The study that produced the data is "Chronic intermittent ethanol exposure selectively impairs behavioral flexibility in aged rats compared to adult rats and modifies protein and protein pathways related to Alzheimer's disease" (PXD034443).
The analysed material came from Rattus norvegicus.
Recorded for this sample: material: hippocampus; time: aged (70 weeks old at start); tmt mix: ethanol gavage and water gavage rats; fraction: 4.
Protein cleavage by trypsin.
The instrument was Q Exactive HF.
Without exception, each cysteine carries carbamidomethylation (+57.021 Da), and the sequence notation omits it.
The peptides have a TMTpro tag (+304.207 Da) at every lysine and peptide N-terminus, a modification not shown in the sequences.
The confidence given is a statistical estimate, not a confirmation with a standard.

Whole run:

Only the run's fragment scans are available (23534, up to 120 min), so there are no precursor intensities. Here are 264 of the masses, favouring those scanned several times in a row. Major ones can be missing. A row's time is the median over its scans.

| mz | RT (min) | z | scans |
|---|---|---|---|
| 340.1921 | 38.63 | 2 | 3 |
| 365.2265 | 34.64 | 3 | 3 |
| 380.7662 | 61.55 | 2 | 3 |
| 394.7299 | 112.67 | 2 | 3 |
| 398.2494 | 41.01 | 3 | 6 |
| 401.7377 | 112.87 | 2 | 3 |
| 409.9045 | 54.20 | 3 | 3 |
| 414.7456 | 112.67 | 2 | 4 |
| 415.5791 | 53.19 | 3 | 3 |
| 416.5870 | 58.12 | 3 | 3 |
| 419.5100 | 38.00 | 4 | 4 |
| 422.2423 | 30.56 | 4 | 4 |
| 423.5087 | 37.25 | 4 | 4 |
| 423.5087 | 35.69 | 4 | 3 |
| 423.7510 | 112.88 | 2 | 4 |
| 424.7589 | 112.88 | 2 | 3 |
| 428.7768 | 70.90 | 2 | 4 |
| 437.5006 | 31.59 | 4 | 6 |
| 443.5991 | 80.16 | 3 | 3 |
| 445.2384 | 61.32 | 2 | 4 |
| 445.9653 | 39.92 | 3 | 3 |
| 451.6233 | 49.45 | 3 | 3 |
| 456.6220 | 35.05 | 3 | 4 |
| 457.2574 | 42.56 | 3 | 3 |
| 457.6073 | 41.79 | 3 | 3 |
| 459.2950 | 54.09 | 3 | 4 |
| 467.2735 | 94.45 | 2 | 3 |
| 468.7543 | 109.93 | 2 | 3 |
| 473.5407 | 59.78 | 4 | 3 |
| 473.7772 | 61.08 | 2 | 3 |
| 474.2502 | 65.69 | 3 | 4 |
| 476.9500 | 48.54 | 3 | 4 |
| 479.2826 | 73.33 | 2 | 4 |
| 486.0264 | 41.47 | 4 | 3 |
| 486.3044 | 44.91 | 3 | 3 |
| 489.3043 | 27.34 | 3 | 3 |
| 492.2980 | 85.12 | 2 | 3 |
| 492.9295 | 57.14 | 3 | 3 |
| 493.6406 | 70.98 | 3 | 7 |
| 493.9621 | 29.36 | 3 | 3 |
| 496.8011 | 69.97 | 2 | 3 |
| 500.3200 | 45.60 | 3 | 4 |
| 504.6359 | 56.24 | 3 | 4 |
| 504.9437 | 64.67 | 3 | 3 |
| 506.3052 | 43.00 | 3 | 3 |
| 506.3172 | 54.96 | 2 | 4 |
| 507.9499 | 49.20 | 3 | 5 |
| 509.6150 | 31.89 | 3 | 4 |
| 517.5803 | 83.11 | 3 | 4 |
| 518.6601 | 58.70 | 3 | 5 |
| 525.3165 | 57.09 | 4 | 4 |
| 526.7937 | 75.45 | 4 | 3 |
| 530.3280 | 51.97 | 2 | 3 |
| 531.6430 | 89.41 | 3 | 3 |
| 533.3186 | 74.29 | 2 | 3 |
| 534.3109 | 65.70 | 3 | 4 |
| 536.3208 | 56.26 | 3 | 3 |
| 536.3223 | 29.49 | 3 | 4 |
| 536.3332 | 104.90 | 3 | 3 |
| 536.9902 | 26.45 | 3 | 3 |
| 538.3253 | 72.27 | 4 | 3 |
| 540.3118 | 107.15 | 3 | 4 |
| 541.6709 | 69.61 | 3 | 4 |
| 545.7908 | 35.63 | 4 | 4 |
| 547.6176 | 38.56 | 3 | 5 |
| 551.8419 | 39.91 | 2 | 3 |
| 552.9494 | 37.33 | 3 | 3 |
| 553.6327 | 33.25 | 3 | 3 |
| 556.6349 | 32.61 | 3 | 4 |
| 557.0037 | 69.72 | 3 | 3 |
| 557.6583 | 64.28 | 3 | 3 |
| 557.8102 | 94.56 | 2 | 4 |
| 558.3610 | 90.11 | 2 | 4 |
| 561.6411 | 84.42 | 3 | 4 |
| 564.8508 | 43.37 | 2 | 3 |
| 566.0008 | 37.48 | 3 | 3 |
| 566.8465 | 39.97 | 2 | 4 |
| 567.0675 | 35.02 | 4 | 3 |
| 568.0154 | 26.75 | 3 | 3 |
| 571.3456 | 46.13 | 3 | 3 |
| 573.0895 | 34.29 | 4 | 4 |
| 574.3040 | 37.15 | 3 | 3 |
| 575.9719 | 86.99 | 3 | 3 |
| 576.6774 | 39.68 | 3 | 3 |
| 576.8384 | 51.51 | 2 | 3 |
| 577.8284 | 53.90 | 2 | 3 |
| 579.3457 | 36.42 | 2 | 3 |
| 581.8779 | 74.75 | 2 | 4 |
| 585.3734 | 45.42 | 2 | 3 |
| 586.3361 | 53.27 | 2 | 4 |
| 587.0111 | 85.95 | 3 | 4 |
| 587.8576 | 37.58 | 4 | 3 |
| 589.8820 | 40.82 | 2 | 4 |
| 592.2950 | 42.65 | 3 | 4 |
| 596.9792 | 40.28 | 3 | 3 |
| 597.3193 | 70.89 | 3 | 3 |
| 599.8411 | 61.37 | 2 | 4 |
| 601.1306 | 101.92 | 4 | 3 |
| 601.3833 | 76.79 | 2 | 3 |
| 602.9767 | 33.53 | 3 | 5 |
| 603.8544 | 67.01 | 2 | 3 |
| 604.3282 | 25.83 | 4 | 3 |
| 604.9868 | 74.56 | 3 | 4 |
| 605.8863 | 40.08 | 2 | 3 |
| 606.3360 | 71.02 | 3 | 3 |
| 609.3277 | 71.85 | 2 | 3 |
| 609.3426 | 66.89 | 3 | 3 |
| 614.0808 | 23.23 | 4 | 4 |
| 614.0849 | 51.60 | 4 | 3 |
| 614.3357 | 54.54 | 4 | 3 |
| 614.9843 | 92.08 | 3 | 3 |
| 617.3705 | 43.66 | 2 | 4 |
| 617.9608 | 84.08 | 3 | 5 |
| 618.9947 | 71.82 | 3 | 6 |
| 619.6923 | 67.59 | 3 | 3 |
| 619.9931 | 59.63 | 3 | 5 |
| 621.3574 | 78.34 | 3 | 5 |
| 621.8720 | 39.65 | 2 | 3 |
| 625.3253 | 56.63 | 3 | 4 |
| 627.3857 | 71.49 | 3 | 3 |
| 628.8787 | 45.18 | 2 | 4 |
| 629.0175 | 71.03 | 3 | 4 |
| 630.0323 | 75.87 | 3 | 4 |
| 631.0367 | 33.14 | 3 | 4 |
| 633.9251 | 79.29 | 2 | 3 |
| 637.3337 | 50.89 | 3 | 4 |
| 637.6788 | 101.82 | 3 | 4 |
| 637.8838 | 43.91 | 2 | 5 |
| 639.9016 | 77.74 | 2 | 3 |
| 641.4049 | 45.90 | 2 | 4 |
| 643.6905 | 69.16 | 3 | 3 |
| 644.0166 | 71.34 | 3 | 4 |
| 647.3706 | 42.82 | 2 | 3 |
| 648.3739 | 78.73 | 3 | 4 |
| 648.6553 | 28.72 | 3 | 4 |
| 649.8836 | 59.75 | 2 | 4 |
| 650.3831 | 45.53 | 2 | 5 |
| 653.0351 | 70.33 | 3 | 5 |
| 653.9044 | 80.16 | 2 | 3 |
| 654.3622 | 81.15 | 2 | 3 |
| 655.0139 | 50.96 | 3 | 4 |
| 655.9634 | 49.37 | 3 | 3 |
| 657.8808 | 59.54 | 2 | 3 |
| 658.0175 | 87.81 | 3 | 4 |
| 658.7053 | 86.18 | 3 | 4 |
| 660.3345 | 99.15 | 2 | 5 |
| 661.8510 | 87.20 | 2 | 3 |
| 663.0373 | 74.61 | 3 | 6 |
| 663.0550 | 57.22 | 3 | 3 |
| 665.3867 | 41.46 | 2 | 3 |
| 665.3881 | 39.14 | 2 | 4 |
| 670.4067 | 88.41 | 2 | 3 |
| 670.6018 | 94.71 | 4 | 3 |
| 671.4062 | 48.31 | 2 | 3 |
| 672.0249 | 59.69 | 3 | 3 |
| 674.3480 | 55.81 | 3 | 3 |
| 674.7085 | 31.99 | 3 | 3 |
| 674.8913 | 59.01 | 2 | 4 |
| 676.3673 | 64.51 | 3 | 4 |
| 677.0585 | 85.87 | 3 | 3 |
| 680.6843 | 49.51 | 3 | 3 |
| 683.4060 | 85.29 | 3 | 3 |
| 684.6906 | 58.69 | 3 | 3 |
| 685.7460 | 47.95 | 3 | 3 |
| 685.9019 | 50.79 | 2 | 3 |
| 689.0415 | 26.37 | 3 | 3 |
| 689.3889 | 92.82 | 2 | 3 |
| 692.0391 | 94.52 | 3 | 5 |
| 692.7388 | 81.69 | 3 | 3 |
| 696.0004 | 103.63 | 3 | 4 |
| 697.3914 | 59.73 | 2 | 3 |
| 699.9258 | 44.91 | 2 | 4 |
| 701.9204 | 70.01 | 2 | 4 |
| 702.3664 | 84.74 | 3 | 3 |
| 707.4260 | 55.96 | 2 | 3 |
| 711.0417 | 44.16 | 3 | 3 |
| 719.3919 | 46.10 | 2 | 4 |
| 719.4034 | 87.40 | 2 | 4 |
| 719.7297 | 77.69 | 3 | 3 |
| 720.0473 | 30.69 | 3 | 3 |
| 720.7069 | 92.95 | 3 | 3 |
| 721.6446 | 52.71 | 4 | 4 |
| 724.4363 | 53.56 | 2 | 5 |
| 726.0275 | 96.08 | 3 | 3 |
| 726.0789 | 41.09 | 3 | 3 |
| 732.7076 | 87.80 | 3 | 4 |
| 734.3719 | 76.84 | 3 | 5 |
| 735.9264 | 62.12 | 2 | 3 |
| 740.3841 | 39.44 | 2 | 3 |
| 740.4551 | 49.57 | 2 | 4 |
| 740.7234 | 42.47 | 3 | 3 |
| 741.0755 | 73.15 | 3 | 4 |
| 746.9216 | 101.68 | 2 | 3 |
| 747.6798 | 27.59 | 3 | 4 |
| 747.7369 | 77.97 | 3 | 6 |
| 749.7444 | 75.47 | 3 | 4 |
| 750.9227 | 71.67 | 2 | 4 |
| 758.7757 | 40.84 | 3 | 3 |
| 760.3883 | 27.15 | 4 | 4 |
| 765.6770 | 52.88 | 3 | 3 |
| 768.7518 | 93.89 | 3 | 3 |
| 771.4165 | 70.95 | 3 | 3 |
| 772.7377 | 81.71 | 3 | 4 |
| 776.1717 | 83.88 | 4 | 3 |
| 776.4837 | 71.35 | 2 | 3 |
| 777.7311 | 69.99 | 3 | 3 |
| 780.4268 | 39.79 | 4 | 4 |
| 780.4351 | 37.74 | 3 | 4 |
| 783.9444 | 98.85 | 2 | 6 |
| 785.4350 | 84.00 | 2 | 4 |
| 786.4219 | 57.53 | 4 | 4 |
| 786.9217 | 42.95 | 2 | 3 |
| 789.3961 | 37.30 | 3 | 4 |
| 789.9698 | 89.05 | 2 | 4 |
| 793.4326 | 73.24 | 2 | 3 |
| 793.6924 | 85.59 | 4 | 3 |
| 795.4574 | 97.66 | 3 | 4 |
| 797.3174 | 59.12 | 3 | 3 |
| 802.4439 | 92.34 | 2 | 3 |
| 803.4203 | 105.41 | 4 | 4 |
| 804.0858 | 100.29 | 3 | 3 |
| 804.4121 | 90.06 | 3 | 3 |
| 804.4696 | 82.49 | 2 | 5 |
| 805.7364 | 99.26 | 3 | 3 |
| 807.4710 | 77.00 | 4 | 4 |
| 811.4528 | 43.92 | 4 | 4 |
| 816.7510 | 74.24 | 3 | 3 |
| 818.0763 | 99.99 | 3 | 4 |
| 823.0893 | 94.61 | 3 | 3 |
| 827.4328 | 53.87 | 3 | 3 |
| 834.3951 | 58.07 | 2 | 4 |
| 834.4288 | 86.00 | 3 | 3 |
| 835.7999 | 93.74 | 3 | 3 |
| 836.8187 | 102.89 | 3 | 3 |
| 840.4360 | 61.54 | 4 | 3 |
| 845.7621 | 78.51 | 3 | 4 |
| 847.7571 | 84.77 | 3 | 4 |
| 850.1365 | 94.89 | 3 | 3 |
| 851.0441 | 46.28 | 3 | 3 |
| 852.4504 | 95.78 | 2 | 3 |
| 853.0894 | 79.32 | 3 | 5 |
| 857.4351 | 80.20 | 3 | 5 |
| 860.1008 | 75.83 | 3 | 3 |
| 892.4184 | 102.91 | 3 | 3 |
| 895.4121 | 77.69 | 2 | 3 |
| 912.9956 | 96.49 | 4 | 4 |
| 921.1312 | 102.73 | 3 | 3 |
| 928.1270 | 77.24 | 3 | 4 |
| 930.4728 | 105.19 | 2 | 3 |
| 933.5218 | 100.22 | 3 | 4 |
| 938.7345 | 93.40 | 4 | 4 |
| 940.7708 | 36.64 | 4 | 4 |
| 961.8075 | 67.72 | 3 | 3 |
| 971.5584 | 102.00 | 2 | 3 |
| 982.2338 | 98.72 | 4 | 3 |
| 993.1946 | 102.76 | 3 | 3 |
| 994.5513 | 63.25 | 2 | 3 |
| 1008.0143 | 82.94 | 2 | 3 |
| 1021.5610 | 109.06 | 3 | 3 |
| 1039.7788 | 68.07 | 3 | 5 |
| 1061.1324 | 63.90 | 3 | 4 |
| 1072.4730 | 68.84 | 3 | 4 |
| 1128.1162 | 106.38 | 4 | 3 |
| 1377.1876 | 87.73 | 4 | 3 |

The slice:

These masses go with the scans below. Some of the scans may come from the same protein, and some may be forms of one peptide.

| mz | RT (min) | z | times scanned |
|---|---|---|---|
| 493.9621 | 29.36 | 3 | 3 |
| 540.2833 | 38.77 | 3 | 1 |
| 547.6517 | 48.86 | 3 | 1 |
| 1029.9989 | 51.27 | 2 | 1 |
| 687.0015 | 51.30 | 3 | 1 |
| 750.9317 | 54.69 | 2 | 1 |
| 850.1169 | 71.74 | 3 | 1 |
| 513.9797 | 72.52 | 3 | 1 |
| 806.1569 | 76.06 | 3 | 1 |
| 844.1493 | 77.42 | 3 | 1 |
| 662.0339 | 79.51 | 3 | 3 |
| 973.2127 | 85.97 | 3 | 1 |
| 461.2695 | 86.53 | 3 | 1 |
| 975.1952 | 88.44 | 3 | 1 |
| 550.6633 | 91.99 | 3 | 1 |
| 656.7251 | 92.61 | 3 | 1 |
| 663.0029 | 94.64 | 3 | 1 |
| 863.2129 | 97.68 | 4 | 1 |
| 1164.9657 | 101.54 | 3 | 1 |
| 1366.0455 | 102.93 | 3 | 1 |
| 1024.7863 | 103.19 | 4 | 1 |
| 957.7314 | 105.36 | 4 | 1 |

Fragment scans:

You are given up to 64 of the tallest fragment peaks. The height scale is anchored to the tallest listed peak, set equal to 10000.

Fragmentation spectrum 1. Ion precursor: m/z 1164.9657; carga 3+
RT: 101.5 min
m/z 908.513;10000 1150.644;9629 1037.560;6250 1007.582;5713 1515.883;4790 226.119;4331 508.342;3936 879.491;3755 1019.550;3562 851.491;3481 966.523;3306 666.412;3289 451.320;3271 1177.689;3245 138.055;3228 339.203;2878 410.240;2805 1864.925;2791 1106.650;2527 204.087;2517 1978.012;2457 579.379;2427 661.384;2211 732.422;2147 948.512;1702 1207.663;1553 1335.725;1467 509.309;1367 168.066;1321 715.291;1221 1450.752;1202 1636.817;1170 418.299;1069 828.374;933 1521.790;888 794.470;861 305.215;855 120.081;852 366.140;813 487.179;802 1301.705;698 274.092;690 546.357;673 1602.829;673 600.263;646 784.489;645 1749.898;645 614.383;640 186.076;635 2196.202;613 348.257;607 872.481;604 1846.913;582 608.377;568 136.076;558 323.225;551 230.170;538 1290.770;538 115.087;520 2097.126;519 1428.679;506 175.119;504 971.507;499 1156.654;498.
ID: LQDAFSAIGQN[Deamidated]ADLDLPQIAVVGGQSAGK - 99%
What each peak is:
y1	451.320
y2	508.342
y3	579.379
y4	666.412
y5	794.470
y6	851.491
y7	908.513
y8	1007.582
y9	1106.650
y10	1177.689
y11	1290.770
y13	1515.883
b1	418.299
b2	546.357
b3	661.384
b4	732.422
b5	879.491
b6	966.523
b7	1037.560
b8	1150.644
b9	1207.663
b10	1335.725
b11	1450.752
b12	1521.790
b13	1636.817
b14	1749.898
b15	1864.925
b16	1978.012
b6-H2O	948.512
b7-H2O	1019.550
b15-H2O	1846.913
internal PQ	226.119
internal LPQ	339.203
internal PQIA	410.240
internal PQIAV	509.309
internal PQIAVV	608.377
imm F	120.081
intact tag	305.215

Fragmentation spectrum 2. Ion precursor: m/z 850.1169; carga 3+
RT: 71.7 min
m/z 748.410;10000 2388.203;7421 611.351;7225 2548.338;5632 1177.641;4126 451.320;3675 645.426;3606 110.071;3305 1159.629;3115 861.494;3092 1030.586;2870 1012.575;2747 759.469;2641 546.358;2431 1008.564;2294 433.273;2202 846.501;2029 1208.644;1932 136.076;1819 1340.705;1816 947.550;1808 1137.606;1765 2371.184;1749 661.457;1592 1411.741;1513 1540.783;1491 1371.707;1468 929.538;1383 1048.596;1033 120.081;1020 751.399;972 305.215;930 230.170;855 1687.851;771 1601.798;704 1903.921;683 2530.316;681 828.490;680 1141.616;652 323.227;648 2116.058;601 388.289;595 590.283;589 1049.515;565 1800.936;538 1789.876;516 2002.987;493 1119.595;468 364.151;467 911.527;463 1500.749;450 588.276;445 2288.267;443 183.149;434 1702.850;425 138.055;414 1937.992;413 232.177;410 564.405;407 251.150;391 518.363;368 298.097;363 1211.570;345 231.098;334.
ID: QLVNSTTEYAEFLHCK - 99%
What each peak is:
y1	451.320
y2	611.351
y3	748.410
y4	861.494
y5	1008.564
y6	1137.606
y7	1208.644
y8	1371.707
y9	1500.749
y10	1601.798
y11	1702.850
y12	1789.876
y13	1903.921
y14	2002.987
y15	2116.058
b1	433.273
b2	546.358
b3	645.426
b4	759.469
b5	846.501
b6	947.550
b7	1048.596
b8	1177.641
b9	1340.705
b10	1411.741
b11	1540.783
b12	1687.851
b13	1800.936
b14	1937.992
b15++	1049.515
y6-H2O	1119.595
b5-H2O	828.490
b6-H2O	929.538
b7-H2O	1030.586
b8-H2O	1159.629
a2	518.363
parent	2548.338
internal TE	231.098
internal LH	251.150
internal HC	298.097
internal EYA	364.151
imm H	110.071
imm F	120.081
imm Y	136.076
intact tag	305.215

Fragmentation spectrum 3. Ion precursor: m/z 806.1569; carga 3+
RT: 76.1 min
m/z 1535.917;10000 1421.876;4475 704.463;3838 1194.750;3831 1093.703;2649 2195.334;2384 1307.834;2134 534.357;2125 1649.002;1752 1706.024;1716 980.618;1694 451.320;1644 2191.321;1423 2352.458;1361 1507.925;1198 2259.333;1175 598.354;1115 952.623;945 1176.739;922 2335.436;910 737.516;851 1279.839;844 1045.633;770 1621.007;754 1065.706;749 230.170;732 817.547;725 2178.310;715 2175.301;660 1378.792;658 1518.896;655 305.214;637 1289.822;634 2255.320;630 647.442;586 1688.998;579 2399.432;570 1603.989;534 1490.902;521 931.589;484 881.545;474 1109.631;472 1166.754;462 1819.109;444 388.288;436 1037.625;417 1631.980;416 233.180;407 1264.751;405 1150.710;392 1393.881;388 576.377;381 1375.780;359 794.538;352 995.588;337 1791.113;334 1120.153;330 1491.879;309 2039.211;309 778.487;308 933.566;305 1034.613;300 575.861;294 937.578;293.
ID: KGWLTINNIGIM[Oxidation]K - 99%
What each peak is:
y1	451.320
y2	598.354
y5	881.545
y6	995.588
y7	1109.631
b1	737.516
b2	794.538
b3	980.618
b4	1093.703
b5	1194.750
b6	1307.834
b7	1421.876
b8	1535.917
b9	1649.002
b10	1706.024
b11	1819.109
y2-CH4SO	534.357
y3-CH4SO	647.442
y4-CH4SO	704.463
y5-CH4SO	817.547
y6-CH4SO	931.589
y7-CH4SO	1045.633
b5-H2O	1176.739
b6-H2O	1289.822
b8-NH3	1518.896
b9-NH3	1631.980
b10-NH3	1688.998
a3	952.623
a4	1065.706
a5	1166.754
a6	1279.839
a7	1393.881
a8	1507.925
a9	1621.007
a11	1791.113
intact tag	305.214

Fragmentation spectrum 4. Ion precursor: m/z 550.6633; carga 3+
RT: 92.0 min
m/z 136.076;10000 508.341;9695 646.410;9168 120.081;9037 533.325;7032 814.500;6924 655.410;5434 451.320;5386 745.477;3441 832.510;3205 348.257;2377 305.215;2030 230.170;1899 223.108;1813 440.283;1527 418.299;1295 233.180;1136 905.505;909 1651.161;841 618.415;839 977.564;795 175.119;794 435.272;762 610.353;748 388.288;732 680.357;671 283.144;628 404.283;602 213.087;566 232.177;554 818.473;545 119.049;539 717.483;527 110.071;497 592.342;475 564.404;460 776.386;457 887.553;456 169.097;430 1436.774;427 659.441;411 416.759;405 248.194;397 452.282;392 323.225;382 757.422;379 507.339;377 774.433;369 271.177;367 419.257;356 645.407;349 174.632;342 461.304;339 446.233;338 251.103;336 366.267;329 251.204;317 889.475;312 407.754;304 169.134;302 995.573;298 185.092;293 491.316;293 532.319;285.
ID: LDLVSYFGK - 99%
What each peak is:
y1	451.320
y2	508.341
y3	655.410
y4	818.473
y5	905.505
b1	418.299
b2	533.325
b3	646.410
b4	745.477
b5	832.510
b6	995.573
y2-NH3	491.316
b5-H2O	814.500
b6-H2O	977.564
a3	618.415
a4	717.483
internal SY-CO	223.108
internal SY	251.103
imm F	120.081
imm Y	136.076
intact tag	305.215

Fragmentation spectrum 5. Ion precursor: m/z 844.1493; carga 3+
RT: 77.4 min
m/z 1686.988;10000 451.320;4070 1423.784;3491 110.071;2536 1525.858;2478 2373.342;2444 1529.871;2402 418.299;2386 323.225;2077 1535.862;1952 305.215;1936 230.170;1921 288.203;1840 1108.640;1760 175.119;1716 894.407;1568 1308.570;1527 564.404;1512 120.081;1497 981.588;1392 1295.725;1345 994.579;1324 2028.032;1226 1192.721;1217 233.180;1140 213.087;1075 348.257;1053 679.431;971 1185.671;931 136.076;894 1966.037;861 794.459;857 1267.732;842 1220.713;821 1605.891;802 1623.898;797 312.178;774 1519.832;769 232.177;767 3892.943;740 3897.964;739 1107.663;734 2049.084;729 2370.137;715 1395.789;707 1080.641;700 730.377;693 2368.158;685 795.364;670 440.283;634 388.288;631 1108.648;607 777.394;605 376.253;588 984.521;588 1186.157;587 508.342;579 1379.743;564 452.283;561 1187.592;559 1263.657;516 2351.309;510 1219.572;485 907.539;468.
ID: EKN[Deamidated]QWQLSLDDLK - 98%
What each peak is:
y1	451.320
y2	564.404
y3	679.431
y4	794.459
y5	907.539
y6	994.579
y7	1107.663
b3	981.588
b5	1295.725
b6	1423.784
b8	1623.898
b7-NH3	1519.832
b8-H2O	1605.891
a5	1267.732
a6	1395.789
intact tag	305.215

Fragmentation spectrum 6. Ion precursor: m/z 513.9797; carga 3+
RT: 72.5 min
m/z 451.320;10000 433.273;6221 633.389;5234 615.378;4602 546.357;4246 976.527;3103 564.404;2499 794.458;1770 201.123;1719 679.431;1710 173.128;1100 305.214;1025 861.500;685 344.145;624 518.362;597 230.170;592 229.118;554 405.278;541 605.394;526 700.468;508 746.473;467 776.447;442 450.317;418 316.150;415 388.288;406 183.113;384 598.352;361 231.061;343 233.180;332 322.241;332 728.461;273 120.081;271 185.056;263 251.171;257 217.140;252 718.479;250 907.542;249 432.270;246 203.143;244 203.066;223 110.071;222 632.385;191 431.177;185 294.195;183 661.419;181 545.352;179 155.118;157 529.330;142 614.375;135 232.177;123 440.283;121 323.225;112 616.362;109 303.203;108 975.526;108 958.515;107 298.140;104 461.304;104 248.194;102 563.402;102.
Relative to scan 5, the neutral mass is about 990.51 Da lighter. The peaks in common include that scan's y1, y2, y3, y4 and y5. Shifted by that mass: that scan's b6 to 433.273 (b1 here), b8 to 633.389 (b3 here).
ID: QLSLDDLK - 99%
What each peak is:
y1	451.320
y2	564.404
y3	679.431
y4	794.458
y5	907.542
b1	433.273
b2	546.357
b3	633.389
b4	746.473
b5	861.500
b6	976.527
y3-H2O	661.419
y4-H2O	776.447
b2-NH3	529.330
b3-H2O	615.378
b3-NH3	616.362
b4-H2O	728.461
b6-H2O	958.515
a1	405.278
a2	518.362
a3	605.394
a4	718.479
internal LS-CO	173.128
internal LS-H2O	183.113
internal LS	201.123
internal DD-CO	203.066
internal LD	229.118
internal DD	231.061
internal SLD-H2O	298.140
internal SLD	316.150
internal LDD	344.145
internal SLDD	431.177
intact tag	305.214

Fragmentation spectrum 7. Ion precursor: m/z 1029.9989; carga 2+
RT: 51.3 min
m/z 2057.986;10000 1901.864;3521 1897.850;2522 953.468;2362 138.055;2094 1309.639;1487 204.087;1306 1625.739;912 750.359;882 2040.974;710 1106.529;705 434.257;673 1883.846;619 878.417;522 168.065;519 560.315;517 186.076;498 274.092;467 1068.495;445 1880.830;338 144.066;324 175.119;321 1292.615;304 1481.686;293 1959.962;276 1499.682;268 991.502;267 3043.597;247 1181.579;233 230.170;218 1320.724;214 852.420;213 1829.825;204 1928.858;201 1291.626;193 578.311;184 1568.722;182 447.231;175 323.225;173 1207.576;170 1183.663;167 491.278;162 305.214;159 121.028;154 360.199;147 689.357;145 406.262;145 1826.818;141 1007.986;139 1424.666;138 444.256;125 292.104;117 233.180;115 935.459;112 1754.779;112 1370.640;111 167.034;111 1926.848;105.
ID: EGSGDQIDTYELSGGAR - 99%
What each peak is:
y1	175.119
y4	360.199
y5	447.231
y6	560.315
y7	689.357
y8	852.420
y9	953.468
y10	1068.495
y11	1181.579
y12	1309.639
y13	1424.666
y14	1481.686
y15	1568.722
y16	1625.739
b1	434.257
b2	491.278
b3	578.311
b5	750.359
b6	878.417
b7	991.502
b8	1106.529
b9	1207.576
b10	1370.640
b11	1499.682
y9-H2O	935.459
y12-H2O	1291.626
y12-NH3	1292.615
a1	406.262
intact tag	305.214

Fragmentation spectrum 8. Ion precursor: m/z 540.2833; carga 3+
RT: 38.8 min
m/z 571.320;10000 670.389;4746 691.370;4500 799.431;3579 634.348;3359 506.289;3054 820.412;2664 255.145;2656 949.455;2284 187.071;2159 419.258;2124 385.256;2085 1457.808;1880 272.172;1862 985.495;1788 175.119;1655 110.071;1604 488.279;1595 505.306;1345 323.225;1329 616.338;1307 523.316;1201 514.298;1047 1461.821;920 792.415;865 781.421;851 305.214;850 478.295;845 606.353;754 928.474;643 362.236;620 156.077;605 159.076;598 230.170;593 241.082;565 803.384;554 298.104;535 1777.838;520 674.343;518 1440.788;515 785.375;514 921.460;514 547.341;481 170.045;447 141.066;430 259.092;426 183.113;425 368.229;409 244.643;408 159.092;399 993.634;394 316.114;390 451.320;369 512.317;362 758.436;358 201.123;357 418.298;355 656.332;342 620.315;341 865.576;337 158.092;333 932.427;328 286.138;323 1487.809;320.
ID: GGSQGEEVGELPR - 99%
What each peak is:
y1	175.119
y2	272.172
y3	385.256
y4	514.298
y5	571.320
y6	670.389
y7	799.431
y8	928.474
y9	985.495
b1	362.236
b2	419.258
b3	506.289
b4	634.348
b5	691.370
b6	820.412
b7	949.455
y1-NH3	158.092
y2-NH3	255.145
y3-NH3	368.229
y7-H2O	781.421
b3-H2O	488.279
b4-H2O	616.338
b5-NH3	674.343
b6-NH3	803.384
b7-NH3	932.427
a3	478.295
a4	606.353
a6	792.415
a7	921.460
internal GE-CO	159.076
internal GE	187.071
internal EE-H2O	241.082
internal EE	259.092
internal EVG	286.138
internal GEE-H2O	298.104
internal GEE	316.114
intact tag	305.214

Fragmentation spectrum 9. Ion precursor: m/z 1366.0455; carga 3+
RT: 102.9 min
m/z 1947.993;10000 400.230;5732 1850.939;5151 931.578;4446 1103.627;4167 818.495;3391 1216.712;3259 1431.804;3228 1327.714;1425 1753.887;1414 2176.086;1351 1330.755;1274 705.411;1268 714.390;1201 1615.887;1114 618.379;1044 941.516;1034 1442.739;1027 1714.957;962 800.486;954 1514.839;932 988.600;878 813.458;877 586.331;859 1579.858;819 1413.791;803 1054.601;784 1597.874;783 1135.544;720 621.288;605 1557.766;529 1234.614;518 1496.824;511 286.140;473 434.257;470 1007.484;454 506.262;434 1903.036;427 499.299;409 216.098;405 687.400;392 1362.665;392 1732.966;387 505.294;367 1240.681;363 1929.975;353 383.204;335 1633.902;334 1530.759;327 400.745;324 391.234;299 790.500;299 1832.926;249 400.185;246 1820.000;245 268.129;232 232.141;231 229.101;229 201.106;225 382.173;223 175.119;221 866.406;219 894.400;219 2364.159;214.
ID: EALSIIGDINTTTVSTPMPPPVDDSWLQVQSVPAGR - 99%
What each peak is:
y1	175.119
y2	232.141
y4	400.230
y5	499.299
y6	586.331
y7	714.390
y8	813.458
y9	941.516
y10	1054.601
y11	1240.681
y12	1327.714
y13	1442.739
y14	1557.766
y16	1753.887
y17	1850.939
y18	1947.993
y20	2176.086
y22	2364.159
b1	434.257
b2	505.294
b3	618.379
b4	705.411
b5	818.495
b6	931.578
b7	988.600
b8	1103.627
b9	1216.712
b10	1330.755
b11	1431.804
b13	1633.902
b14	1732.966
b15	1820.000
y4-NH3	383.204
y17-H2O	1832.926
y18-H2O	1929.975
b4-H2O	687.400
b5-H2O	800.486
b11-H2O	1413.791
b12-H2O	1514.839
b13-H2O	1615.887
b14-H2O	1714.957
b16-H2O	1903.036
a5	790.500
internal PM-CO	201.106
internal NT	216.098
internal PM	229.101
internal IGD	286.140
internal PPPV	391.234
internal GDIN	400.185
internal PPPVD	506.262
internal PPPVDD	621.288

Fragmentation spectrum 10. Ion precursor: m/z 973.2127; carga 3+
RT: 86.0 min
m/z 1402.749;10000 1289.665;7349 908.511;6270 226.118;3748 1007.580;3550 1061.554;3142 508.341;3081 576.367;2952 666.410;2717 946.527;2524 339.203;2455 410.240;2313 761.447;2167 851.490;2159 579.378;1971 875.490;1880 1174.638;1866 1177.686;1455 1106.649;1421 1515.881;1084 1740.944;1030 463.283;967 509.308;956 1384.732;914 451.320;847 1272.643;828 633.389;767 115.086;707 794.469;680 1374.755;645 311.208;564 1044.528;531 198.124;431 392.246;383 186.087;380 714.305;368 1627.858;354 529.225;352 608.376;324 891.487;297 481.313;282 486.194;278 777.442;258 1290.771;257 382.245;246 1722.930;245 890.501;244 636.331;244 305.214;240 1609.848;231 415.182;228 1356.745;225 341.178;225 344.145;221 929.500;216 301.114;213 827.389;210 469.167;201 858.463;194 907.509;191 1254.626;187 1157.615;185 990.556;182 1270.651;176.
Relative to scan 1, the neutral mass is about 575.26 Da lighter. Recurring here: that scan's y5, y6, y7, y8, y9, y10, y11 and y13. Shifted by that mass: scan 1's b11 to 875.490 (b6 here), b12 to 946.527 (b7 here), b13 to 1061.554 (b8 here), b14 to 1174.638 (b9 here), b15 to 1289.665 (b10 here).
ID: SAIGQNADLDLPQIAVVGGQSAGK - 99%
What each peak is:
y1	451.320
y2	508.341
y3	579.378
y4	666.410
y5	794.469
y6	851.490
y7	908.511
y8	1007.580
y9	1106.649
y10	1177.686
y11	1290.771
y13	1515.881
b1	392.246
b2	463.283
b3	576.367
b4	633.389
b5	761.447
b6	875.490
b7	946.527
b8	1061.554
b9	1174.638
b10	1289.665
b11	1402.749
b13	1627.858
b14	1740.944
y5-NH3	777.442
y7-H2O	890.501
y7-NH3	891.487
y8-NH3	990.556
b6-NH3	858.463
b7-NH3	929.500
b8-NH3	1044.528
b9-NH3	1157.615
b10-NH3	1272.643
b11-H2O	1384.732
b13-H2O	1609.848
b14-H2O	1722.930
a11	1374.755
internal GQ	186.087
internal PQ-CO	198.124
internal PQ	226.118
internal NAD	301.114
internal LPQ	339.203
internal DLD	344.145
internal PQIA	410.240
internal ADLD	415.182
internal PQIAV	509.308
internal PQIAVV	608.376
intact tag	305.214

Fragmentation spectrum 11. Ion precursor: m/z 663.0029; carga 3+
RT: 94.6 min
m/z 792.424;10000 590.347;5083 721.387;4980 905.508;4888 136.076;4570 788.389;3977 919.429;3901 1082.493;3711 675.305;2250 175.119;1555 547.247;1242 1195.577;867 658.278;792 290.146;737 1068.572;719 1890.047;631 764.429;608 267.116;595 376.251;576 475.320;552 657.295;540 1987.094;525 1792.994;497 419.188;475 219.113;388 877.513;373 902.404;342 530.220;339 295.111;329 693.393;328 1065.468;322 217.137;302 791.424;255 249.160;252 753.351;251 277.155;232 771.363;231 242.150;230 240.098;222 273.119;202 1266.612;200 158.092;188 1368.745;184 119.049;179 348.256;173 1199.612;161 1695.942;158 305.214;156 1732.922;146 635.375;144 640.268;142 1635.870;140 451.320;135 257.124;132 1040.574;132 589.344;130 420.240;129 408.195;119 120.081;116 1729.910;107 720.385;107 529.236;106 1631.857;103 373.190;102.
ID: AVDMALYMLQQEDR - 99%
What each peak is:
y1	175.119
y2	290.146
y3	419.188
y4	547.247
y5	675.305
y6	788.389
y7	919.429
y8	1082.493
y9	1195.577
y10	1266.612
b1	376.251
b2	475.320
b3	590.347
b4	721.387
b5	792.424
b6	905.508
b7	1068.572
b8	1199.612
y1-NH3	158.092
y2-NH3	273.119
y4-H2O	529.236
y4-NH3	530.220
y5-H2O	657.295
y5-NH3	658.278
y6-NH3	771.363
y7-NH3	902.404
y8-NH3	1065.468
a1	348.256
a4	693.393
a5	764.429
a6	877.513
a7	1040.574
internal LQ	242.150
internal LY-CO	249.160
internal QQ	257.124
internal YM-CO	267.116
internal LY	277.155
internal YM	295.111
internal MLQ	373.190
internal LYM	408.195
imm Y	136.076
intact tag	305.214

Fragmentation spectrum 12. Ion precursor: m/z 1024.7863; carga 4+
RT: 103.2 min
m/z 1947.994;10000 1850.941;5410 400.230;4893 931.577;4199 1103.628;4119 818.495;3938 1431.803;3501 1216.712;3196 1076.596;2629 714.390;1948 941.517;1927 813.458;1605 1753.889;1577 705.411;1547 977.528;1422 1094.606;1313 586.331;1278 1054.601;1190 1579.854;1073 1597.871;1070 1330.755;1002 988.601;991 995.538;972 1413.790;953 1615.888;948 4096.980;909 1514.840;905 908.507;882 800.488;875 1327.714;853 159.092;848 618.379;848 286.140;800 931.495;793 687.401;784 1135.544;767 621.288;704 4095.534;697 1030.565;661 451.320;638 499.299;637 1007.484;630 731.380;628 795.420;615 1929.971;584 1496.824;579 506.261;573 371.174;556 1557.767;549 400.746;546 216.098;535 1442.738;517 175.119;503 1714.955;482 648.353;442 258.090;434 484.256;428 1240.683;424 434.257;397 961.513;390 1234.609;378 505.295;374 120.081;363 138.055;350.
Same neutral mass as scan 9, in a different charge state and at about the same time. Recurring here: that scan's y10, y11, y12, y13, y14, y16, y17 and y18.
ID: EALSIIGDINTTTVSTPMPPPVDDSWLQVQSVPAGR - 99%
What each peak is:
y1	175.119
y4	400.230
y5	499.299
y6	586.331
y7	714.390
y8	813.458
y9	941.517
y10	1054.601
y11	1240.683
y12	1327.714
y13	1442.738
y14	1557.767
y16	1753.889
y17	1850.941
y18	1947.994
b1	434.257
b2	505.295
b3	618.379
b4	705.411
b5	818.495
b6	931.577
b7	988.601
b8	1103.628
b9	1216.712
b10	1330.755
b11	1431.803
y18-H2O	1929.971
b4-H2O	687.401
b5-H2O	800.488
b11-H2O	1413.790
b12-H2O	1514.840
b13-H2O	1615.888
b14-H2O	1714.955
internal NT	216.098
internal IGD	286.140
internal PPPVD	506.261
internal PPPVDD	621.288
imm W	159.092

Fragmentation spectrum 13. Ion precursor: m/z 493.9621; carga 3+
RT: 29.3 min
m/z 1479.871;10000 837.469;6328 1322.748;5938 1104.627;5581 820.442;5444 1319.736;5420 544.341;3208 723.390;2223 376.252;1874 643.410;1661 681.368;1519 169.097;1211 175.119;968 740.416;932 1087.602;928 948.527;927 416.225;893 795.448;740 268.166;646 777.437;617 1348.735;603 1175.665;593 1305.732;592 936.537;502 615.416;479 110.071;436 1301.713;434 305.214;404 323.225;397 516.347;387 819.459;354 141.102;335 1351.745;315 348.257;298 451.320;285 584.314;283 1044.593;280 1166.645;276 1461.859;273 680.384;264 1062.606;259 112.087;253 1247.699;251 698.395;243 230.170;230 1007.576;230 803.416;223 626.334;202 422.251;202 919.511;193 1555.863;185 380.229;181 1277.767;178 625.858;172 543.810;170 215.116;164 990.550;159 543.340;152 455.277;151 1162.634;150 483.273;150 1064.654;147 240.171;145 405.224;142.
ID: APAVPPARPGSR - 99%
What each peak is:
y1	175.119
y4	416.225
y7	740.416
y8	837.469
y9	936.537
y10	1007.576
y11	1104.627
b1	376.252
b3	544.341
b4	643.410
b8	1064.654
y6-NH3	626.334
y7-NH3	723.390
y8-H2O	819.459
y8-NH3	820.442
y9-NH3	919.511
y10-NH3	990.550
y11-NH3	1087.602
y11-H2O++	543.810
a1	348.257
a3	516.347
a4	615.416
parent	1479.871
internal PA-CO	141.102
internal PA	169.097
internal PAV	268.166
internal PPAR	422.251
imm R-NH3	112.087
intact tag	305.214

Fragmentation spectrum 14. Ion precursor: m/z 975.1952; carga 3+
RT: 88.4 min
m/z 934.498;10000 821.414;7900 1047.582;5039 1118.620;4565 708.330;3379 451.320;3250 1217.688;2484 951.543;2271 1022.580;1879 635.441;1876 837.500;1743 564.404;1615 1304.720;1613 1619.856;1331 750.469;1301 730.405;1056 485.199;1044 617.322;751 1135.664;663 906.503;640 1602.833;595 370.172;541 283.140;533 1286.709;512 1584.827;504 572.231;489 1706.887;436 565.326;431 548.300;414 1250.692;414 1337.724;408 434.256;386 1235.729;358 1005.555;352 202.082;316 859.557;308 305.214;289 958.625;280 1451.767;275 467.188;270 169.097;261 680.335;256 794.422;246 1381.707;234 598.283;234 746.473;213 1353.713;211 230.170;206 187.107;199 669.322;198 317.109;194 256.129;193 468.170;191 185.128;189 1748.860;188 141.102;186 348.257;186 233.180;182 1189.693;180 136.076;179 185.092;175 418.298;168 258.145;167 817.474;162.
ID: ENCLILAVSPANSDLANSDALK - 99%
What each peak is:
y1	451.320
y2	564.404
y3	635.441
y4	750.469
y5	837.500
y6	951.543
y7	1022.580
y8	1135.664
y9	1250.692
y10	1337.724
y11	1451.767
y13	1619.856
y14	1706.887
b1	434.256
b2	548.300
b3	708.330
b4	821.414
b5	934.498
b6	1047.582
b7	1118.620
b8	1217.688
b9	1304.720
y7-NH3	1005.555
y13-NH3	1602.833
b9-H2O	1286.709
a3	680.335
a5	906.503
a8	1189.693
internal PA-CO	141.102
internal PA	169.097
internal SP	185.092
internal LA	185.128
internal VS	187.107
internal NS	202.082
internal SPA	256.129
internal AVS	258.145
internal PAN	283.140
internal NSD	317.109
internal SPAN	370.172
internal PANSD	485.199
internal PANSDL	598.283
intact tag	305.214

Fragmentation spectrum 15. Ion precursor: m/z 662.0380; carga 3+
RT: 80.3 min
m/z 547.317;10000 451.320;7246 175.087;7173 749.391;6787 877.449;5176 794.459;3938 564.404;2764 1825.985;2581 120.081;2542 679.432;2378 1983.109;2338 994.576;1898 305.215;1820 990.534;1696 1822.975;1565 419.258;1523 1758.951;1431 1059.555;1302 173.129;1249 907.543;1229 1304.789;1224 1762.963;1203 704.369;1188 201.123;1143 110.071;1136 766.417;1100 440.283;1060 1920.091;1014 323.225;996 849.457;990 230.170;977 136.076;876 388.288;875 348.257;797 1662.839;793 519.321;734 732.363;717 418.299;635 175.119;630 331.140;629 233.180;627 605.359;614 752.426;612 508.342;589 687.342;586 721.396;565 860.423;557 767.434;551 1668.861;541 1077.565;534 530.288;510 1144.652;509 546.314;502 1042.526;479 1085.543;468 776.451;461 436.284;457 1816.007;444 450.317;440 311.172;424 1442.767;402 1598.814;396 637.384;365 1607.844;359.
Relative to scan 6, the neutral mass is about 444.17 Da heavier. The peaks in common include scan 6's y1, y2, y3, y4 and y5. Shifted by that mass: scan 6's b1 to 877.449 (b4 here), b2 to 990.534 (b5 here), b3 to 1077.565 (b6 here).
ID: NQW[Oxidation]QLSLDDLK - 90%
What each peak is:
y1	451.320
y2	564.404
y3	679.432
y4	794.459
y5	907.543
y6	994.576
b1	419.258
b2	547.317
b3	749.391
b4	877.449
b5	990.534
b6	1077.565
y4-H2O	776.451
b2-NH3	530.288
b3-NH3	732.363
b4-NH3	860.423
b6-H2O	1059.555
a2	519.321
a3	721.396
a4	849.457
internal LS-CO	173.129
internal LS	201.123
internal QW[Oxidation]	331.140
intact tag	305.215

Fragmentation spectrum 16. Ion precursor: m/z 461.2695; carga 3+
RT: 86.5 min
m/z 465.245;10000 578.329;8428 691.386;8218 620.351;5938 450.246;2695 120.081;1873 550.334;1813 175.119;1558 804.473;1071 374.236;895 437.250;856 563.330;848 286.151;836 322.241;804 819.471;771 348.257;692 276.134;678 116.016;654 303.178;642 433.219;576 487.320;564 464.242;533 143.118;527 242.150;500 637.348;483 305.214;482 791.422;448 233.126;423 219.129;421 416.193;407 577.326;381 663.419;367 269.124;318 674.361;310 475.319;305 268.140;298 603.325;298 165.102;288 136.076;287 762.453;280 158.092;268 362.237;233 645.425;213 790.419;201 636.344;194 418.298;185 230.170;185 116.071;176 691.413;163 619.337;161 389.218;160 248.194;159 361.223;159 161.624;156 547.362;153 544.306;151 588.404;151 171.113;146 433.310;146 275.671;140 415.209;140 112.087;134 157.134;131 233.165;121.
ID: CLLAGLFQR - 99%
What each peak is:
y1	175.119
y2	303.178
y3	450.246
y4	563.330
y5	620.351
y6	691.386
y7	804.473
b1	465.245
b2	578.329
b3	691.413
b4	762.453
b5	819.471
y1-NH3	158.092
y2-NH3	286.151
y3-NH3	433.219
y5-NH3	603.325
y6-NH3	674.361
a1	437.250
a2	550.334
a3	663.419
internal GL-CO	143.118
internal GL	171.113
internal LAG	242.150
internal FQ	276.134
internal LFQ	389.218
imm R-NH3	112.087
imm F	120.081
intact tag	305.214

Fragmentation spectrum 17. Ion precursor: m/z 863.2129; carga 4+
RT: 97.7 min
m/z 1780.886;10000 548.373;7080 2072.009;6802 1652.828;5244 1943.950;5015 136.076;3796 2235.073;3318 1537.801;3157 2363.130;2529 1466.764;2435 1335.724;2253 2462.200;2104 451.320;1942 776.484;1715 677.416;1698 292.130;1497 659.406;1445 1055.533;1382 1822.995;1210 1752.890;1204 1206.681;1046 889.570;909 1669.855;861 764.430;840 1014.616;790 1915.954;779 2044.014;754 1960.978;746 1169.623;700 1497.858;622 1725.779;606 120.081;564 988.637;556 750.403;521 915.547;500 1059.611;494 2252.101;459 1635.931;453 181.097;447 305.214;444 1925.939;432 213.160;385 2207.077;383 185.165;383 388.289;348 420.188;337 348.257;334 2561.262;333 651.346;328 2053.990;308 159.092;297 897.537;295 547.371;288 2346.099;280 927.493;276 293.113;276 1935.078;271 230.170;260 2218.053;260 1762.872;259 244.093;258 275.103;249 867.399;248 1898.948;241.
ID: ERLDQLFEMADQYQYQVVLVEPK - 99%
What each peak is:
y1	451.320
y2	548.373
y3	677.416
y4	776.484
y5	889.570
y6	988.637
b6	1059.611
b7	1206.681
b8	1335.724
b9	1466.764
b10	1537.801
b11	1652.828
b12	1780.886
b13	1943.950
b14	2072.009
b15	2235.073
b16	2363.130
b17	2462.200
b18	2561.262
y3-H2O	659.406
b12-H2O	1762.872
b13-H2O	1925.939
b14-H2O	2053.990
b15-NH3	2218.053
b16-NH3	2346.099
a12	1752.890
a13	1915.954
a14	2044.014
a15	2207.077
internal VL-CO	185.165
internal VL	213.160
internal DQ	244.093
internal QY	292.130
internal QYQ	420.188
imm F	120.081
imm Y	136.076
intact tag	305.214

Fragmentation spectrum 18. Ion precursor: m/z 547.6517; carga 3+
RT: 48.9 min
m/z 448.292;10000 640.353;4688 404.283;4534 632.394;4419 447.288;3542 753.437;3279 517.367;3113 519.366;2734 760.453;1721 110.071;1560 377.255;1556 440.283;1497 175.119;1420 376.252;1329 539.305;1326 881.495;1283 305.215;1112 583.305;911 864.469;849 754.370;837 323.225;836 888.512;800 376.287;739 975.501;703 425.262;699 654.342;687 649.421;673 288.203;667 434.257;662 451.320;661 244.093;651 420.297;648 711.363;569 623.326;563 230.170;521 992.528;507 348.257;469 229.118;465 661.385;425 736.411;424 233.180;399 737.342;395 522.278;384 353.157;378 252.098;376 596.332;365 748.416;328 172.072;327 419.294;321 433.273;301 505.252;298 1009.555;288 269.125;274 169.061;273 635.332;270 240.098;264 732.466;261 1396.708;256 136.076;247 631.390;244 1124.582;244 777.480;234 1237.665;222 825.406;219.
ID: VLN[Deamidated]QQLTNHIR - 99%
What each peak is:
y1	175.119
y2	288.203
y3	425.262
y4	539.305
y5	640.353
y6	753.437
y7	881.495
y8	1009.555
y9	1124.582
y10	1237.665
b1	404.283
b2	517.367
b3	632.394
b4	760.453
b5	888.512
y4-NH3	522.278
y5-NH3	623.326
y6-NH3	736.411
y7-NH3	864.469
y8-NH3	992.528
a1	376.287
internal LN[Deamidated]	229.118
internal N[Deamidated]Q	244.093
internal TNH	353.157
imm H	110.071
intact tag	305.215

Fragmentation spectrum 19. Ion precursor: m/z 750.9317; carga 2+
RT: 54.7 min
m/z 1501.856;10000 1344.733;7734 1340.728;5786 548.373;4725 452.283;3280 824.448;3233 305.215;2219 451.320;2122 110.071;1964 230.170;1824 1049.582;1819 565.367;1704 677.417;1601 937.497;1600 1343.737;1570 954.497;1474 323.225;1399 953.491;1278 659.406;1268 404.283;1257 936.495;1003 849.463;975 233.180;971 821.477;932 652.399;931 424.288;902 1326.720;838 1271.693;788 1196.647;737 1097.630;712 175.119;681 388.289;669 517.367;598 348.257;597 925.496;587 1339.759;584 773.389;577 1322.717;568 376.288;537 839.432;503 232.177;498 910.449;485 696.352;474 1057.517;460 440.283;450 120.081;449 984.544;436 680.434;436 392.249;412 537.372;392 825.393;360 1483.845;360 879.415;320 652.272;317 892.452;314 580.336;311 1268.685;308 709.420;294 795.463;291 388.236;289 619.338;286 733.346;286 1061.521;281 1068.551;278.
ID: FISGDEPK - 99%
What each peak is:
y1	451.320
y2	548.373
y3	677.417
y5	849.463
y6	936.495
y7	1049.582
b1	452.283
b2	565.367
b3	652.399
b4	709.420
b5	824.448
b6	953.491
y3-H2O	659.406
a1	424.288
a2	537.372
a6	925.496
imm F	120.081
intact tag	305.215
b6 13C	954.497

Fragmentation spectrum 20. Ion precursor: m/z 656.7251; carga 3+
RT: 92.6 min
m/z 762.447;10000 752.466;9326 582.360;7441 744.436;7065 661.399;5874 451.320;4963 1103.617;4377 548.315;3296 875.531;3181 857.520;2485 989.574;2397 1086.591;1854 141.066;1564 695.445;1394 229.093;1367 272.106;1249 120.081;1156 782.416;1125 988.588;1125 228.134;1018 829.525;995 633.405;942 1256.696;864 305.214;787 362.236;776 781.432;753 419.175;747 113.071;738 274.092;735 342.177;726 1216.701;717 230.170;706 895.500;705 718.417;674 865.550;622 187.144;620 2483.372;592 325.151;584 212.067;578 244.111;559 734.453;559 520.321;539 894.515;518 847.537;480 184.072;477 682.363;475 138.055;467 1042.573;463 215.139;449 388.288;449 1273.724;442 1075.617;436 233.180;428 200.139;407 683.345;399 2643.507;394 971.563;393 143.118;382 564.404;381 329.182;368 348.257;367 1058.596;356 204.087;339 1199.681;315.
ID: GWLTINNIGIMK - 99%
What each peak is:
y1	451.320
y2	582.360
y3	695.445
y4	752.466
y5	865.550
b1	362.236
b2	548.315
b3	661.399
b4	762.447
b5	875.531
b6	989.574
b7	1103.617
b8	1216.701
b9	1273.724
y4-H2O	734.453
b4-H2O	744.436
b5-H2O	857.520
b6-H2O	971.563
b7-NH3	1086.591
b8-NH3	1199.681
b9-NH3	1256.696
a2	520.321
a3	633.405
a5	847.537
a7	1075.617
internal LT-CO	187.144
internal IN-CO	200.139
internal LT	215.139
internal IN	228.134
internal NN	229.093
internal TIN	329.182
internal INN	342.177
intact tag	305.214

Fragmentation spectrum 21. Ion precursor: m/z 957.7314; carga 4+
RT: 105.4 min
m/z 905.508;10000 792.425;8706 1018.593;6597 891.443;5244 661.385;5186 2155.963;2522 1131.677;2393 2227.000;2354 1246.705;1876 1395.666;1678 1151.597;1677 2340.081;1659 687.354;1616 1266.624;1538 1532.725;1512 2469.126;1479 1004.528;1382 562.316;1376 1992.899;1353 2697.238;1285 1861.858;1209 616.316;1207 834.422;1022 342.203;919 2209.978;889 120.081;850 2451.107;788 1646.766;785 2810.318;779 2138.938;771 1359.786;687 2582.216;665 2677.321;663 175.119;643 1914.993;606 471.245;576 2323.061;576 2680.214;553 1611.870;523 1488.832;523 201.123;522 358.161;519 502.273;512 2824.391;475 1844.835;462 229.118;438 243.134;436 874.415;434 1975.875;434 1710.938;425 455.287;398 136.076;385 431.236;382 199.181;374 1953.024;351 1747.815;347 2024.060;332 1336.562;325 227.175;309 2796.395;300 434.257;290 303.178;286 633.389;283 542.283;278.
ID: EQVMLLIDIELAYMNTNHEDFIGFANAQQR - 99%
What each peak is:
y1	175.119
y2	303.178
y3	431.236
y4	502.273
y5	616.316
y6	687.354
y7	834.422
y8	891.443
y9	1004.528
y10	1151.597
y11	1266.624
y12	1395.666
y13	1532.725
y14	1646.766
y15	1747.815
y15++	874.415
y16	1861.858
y17	1992.899
y18	2155.963
y19	2227.000
y20	2340.081
y21	2469.126
y22	2582.216
y23	2697.238
y24	2810.318
b1	434.257
b2	562.316
b3	661.385
b4	792.425
b5	905.508
b6	1018.593
b7	1131.677
b8	1246.705
b9	1359.786
b10	1488.832
b20	2677.321
b21	2824.391
y16-NH3	1844.835
y17-NH3	1975.875
y18-NH3	2138.938
y19-NH3	2209.978
y20-NH3	2323.061
y21-H2O	2451.107
y23-NH3	2680.214
a3	633.389
a21	2796.395
internal LL-CO	199.181
internal ID-CO	201.123
internal LL	227.175
internal ID	229.118
internal IE	243.134
internal LID	342.203
internal DIE	358.161
internal LLID	455.287
internal IDIE	471.245
imm F	120.081
imm Y	136.076

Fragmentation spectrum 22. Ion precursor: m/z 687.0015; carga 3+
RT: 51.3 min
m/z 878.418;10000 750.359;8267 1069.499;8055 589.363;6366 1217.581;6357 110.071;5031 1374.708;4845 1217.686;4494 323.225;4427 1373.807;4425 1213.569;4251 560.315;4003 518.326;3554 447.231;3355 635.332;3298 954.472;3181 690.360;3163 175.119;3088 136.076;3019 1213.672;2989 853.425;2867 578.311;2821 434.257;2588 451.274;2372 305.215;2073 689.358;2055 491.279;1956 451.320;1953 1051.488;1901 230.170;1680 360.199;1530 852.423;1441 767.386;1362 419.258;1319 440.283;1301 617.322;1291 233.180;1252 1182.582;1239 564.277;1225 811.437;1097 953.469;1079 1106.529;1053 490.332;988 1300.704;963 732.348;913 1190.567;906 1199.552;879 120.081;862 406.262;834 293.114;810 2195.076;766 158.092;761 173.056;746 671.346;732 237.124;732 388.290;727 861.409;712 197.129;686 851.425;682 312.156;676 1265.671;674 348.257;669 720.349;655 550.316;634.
The same neutral mass as scan 7, at another charge and at about the same time. Recurring here: that scan's b8, y1, y4, y5, y6, y7, y8 and y9.
ID: EGSGDQIDTYELSGGAR - 99%
What each peak is:
y1	175.119
y4	360.199
y5	447.231
y6	560.315
y7	689.358
y8	852.423
y9	953.469
b1	434.257
b2	491.279
b3	578.311
b4	635.332
b5	750.359
b6	878.418
b8	1106.529
y1-NH3	158.092
y7-H2O	671.346
b4-H2O	617.322
b5-H2O	732.348
a1	406.262
a3	550.316
imm Y	136.076
intact tag	305.215

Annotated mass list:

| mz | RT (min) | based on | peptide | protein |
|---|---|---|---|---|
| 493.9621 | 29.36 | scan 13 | APAVPPARPGSR | Dnm1 |
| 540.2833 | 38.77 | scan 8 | GGSQGEEVGELPR | Cnp |
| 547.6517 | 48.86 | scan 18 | VLN[Deamidated]QQLTNHIR | Dnm1 (or a close relative) |
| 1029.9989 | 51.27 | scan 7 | EGSGDQIDTYELSGGAR | Dnm1 |
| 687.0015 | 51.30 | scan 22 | EGSGDQIDTYELSGGAR | Dnm1 |
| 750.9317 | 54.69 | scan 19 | FISGDEPK | Cnp |
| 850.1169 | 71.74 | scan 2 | QLVNSTTEYAEFLHCK | Dnm1 |
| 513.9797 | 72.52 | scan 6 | QLSLDDLK | Cnp |
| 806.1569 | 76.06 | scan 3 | KGWLTINNIGIM[Oxidation]K | Dnm1 |
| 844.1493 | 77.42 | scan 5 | EKN[Deamidated]QWQLSLDDLK | Cnp |
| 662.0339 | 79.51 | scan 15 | NQW[Oxidation]QLSLDDLK | Cnp |
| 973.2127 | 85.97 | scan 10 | SAIGQNADLDLPQIAVVGGQSAGK | Dnm1 |
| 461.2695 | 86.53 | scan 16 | CLLAGLFQR | Acp6 |
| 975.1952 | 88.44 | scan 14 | ENCLILAVSPANSDLANSDALK | Dnm1 |
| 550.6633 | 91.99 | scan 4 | LDLVSYFGK | Cnp |
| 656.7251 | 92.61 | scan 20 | GWLTINNIGIMK | Dnm1 |
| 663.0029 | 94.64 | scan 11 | AVDMALYMLQQEDR | Acp6 |
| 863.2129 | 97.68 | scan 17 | ERLDQLFEMADQYQYQVVLVEPK | Cnp |
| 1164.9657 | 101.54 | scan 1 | LQDAFSAIGQN[Deamidated]ADLDLPQIAVVGGQSAGK | Dnm1 |
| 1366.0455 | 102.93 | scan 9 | EALSIIGDINTTTVSTPMPPPVDDSWLQVQSVPAGR | Dnm1 |
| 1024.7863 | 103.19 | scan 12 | EALSIIGDINTTTVSTPMPPPVDDSWLQVQSVPAGR | Dnm1 |
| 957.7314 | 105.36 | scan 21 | EQVMLLIDIELAYMNTNHEDFIGFANAQQR | Dnm1 |

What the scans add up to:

- Scans 1, 2, 3, 7, 9, 10, 12, 13, 14, 18, 20, 21 and 22: 11 peptides of Dynamin-1 (Dnm1, P21575). These scans cover residues 16-44, 72-87, 167-188, 280-290, 345-361, 473-502, 523-535, 737-772 and 785-796 of its 864 residues. 1 of the peptides could also come from a close relative.
- Scans 4, 5, 6, 8, 15, 17 and 19: 7 peptides of 2',3'-cyclic-nucleotide 3'-phosphodiesterase (Cnp, P13233). These scans cover residues 128-150, 162-174, 225-232, 235-243 and 356-368 of its 420 residues.
- Scans 11 and 16: 2 peptides of Lysophosphatidic acid phosphatase type 6 (Acp6, F6Q1U6). These scans cover residues 163-171 and 268-281 of its 413 residues.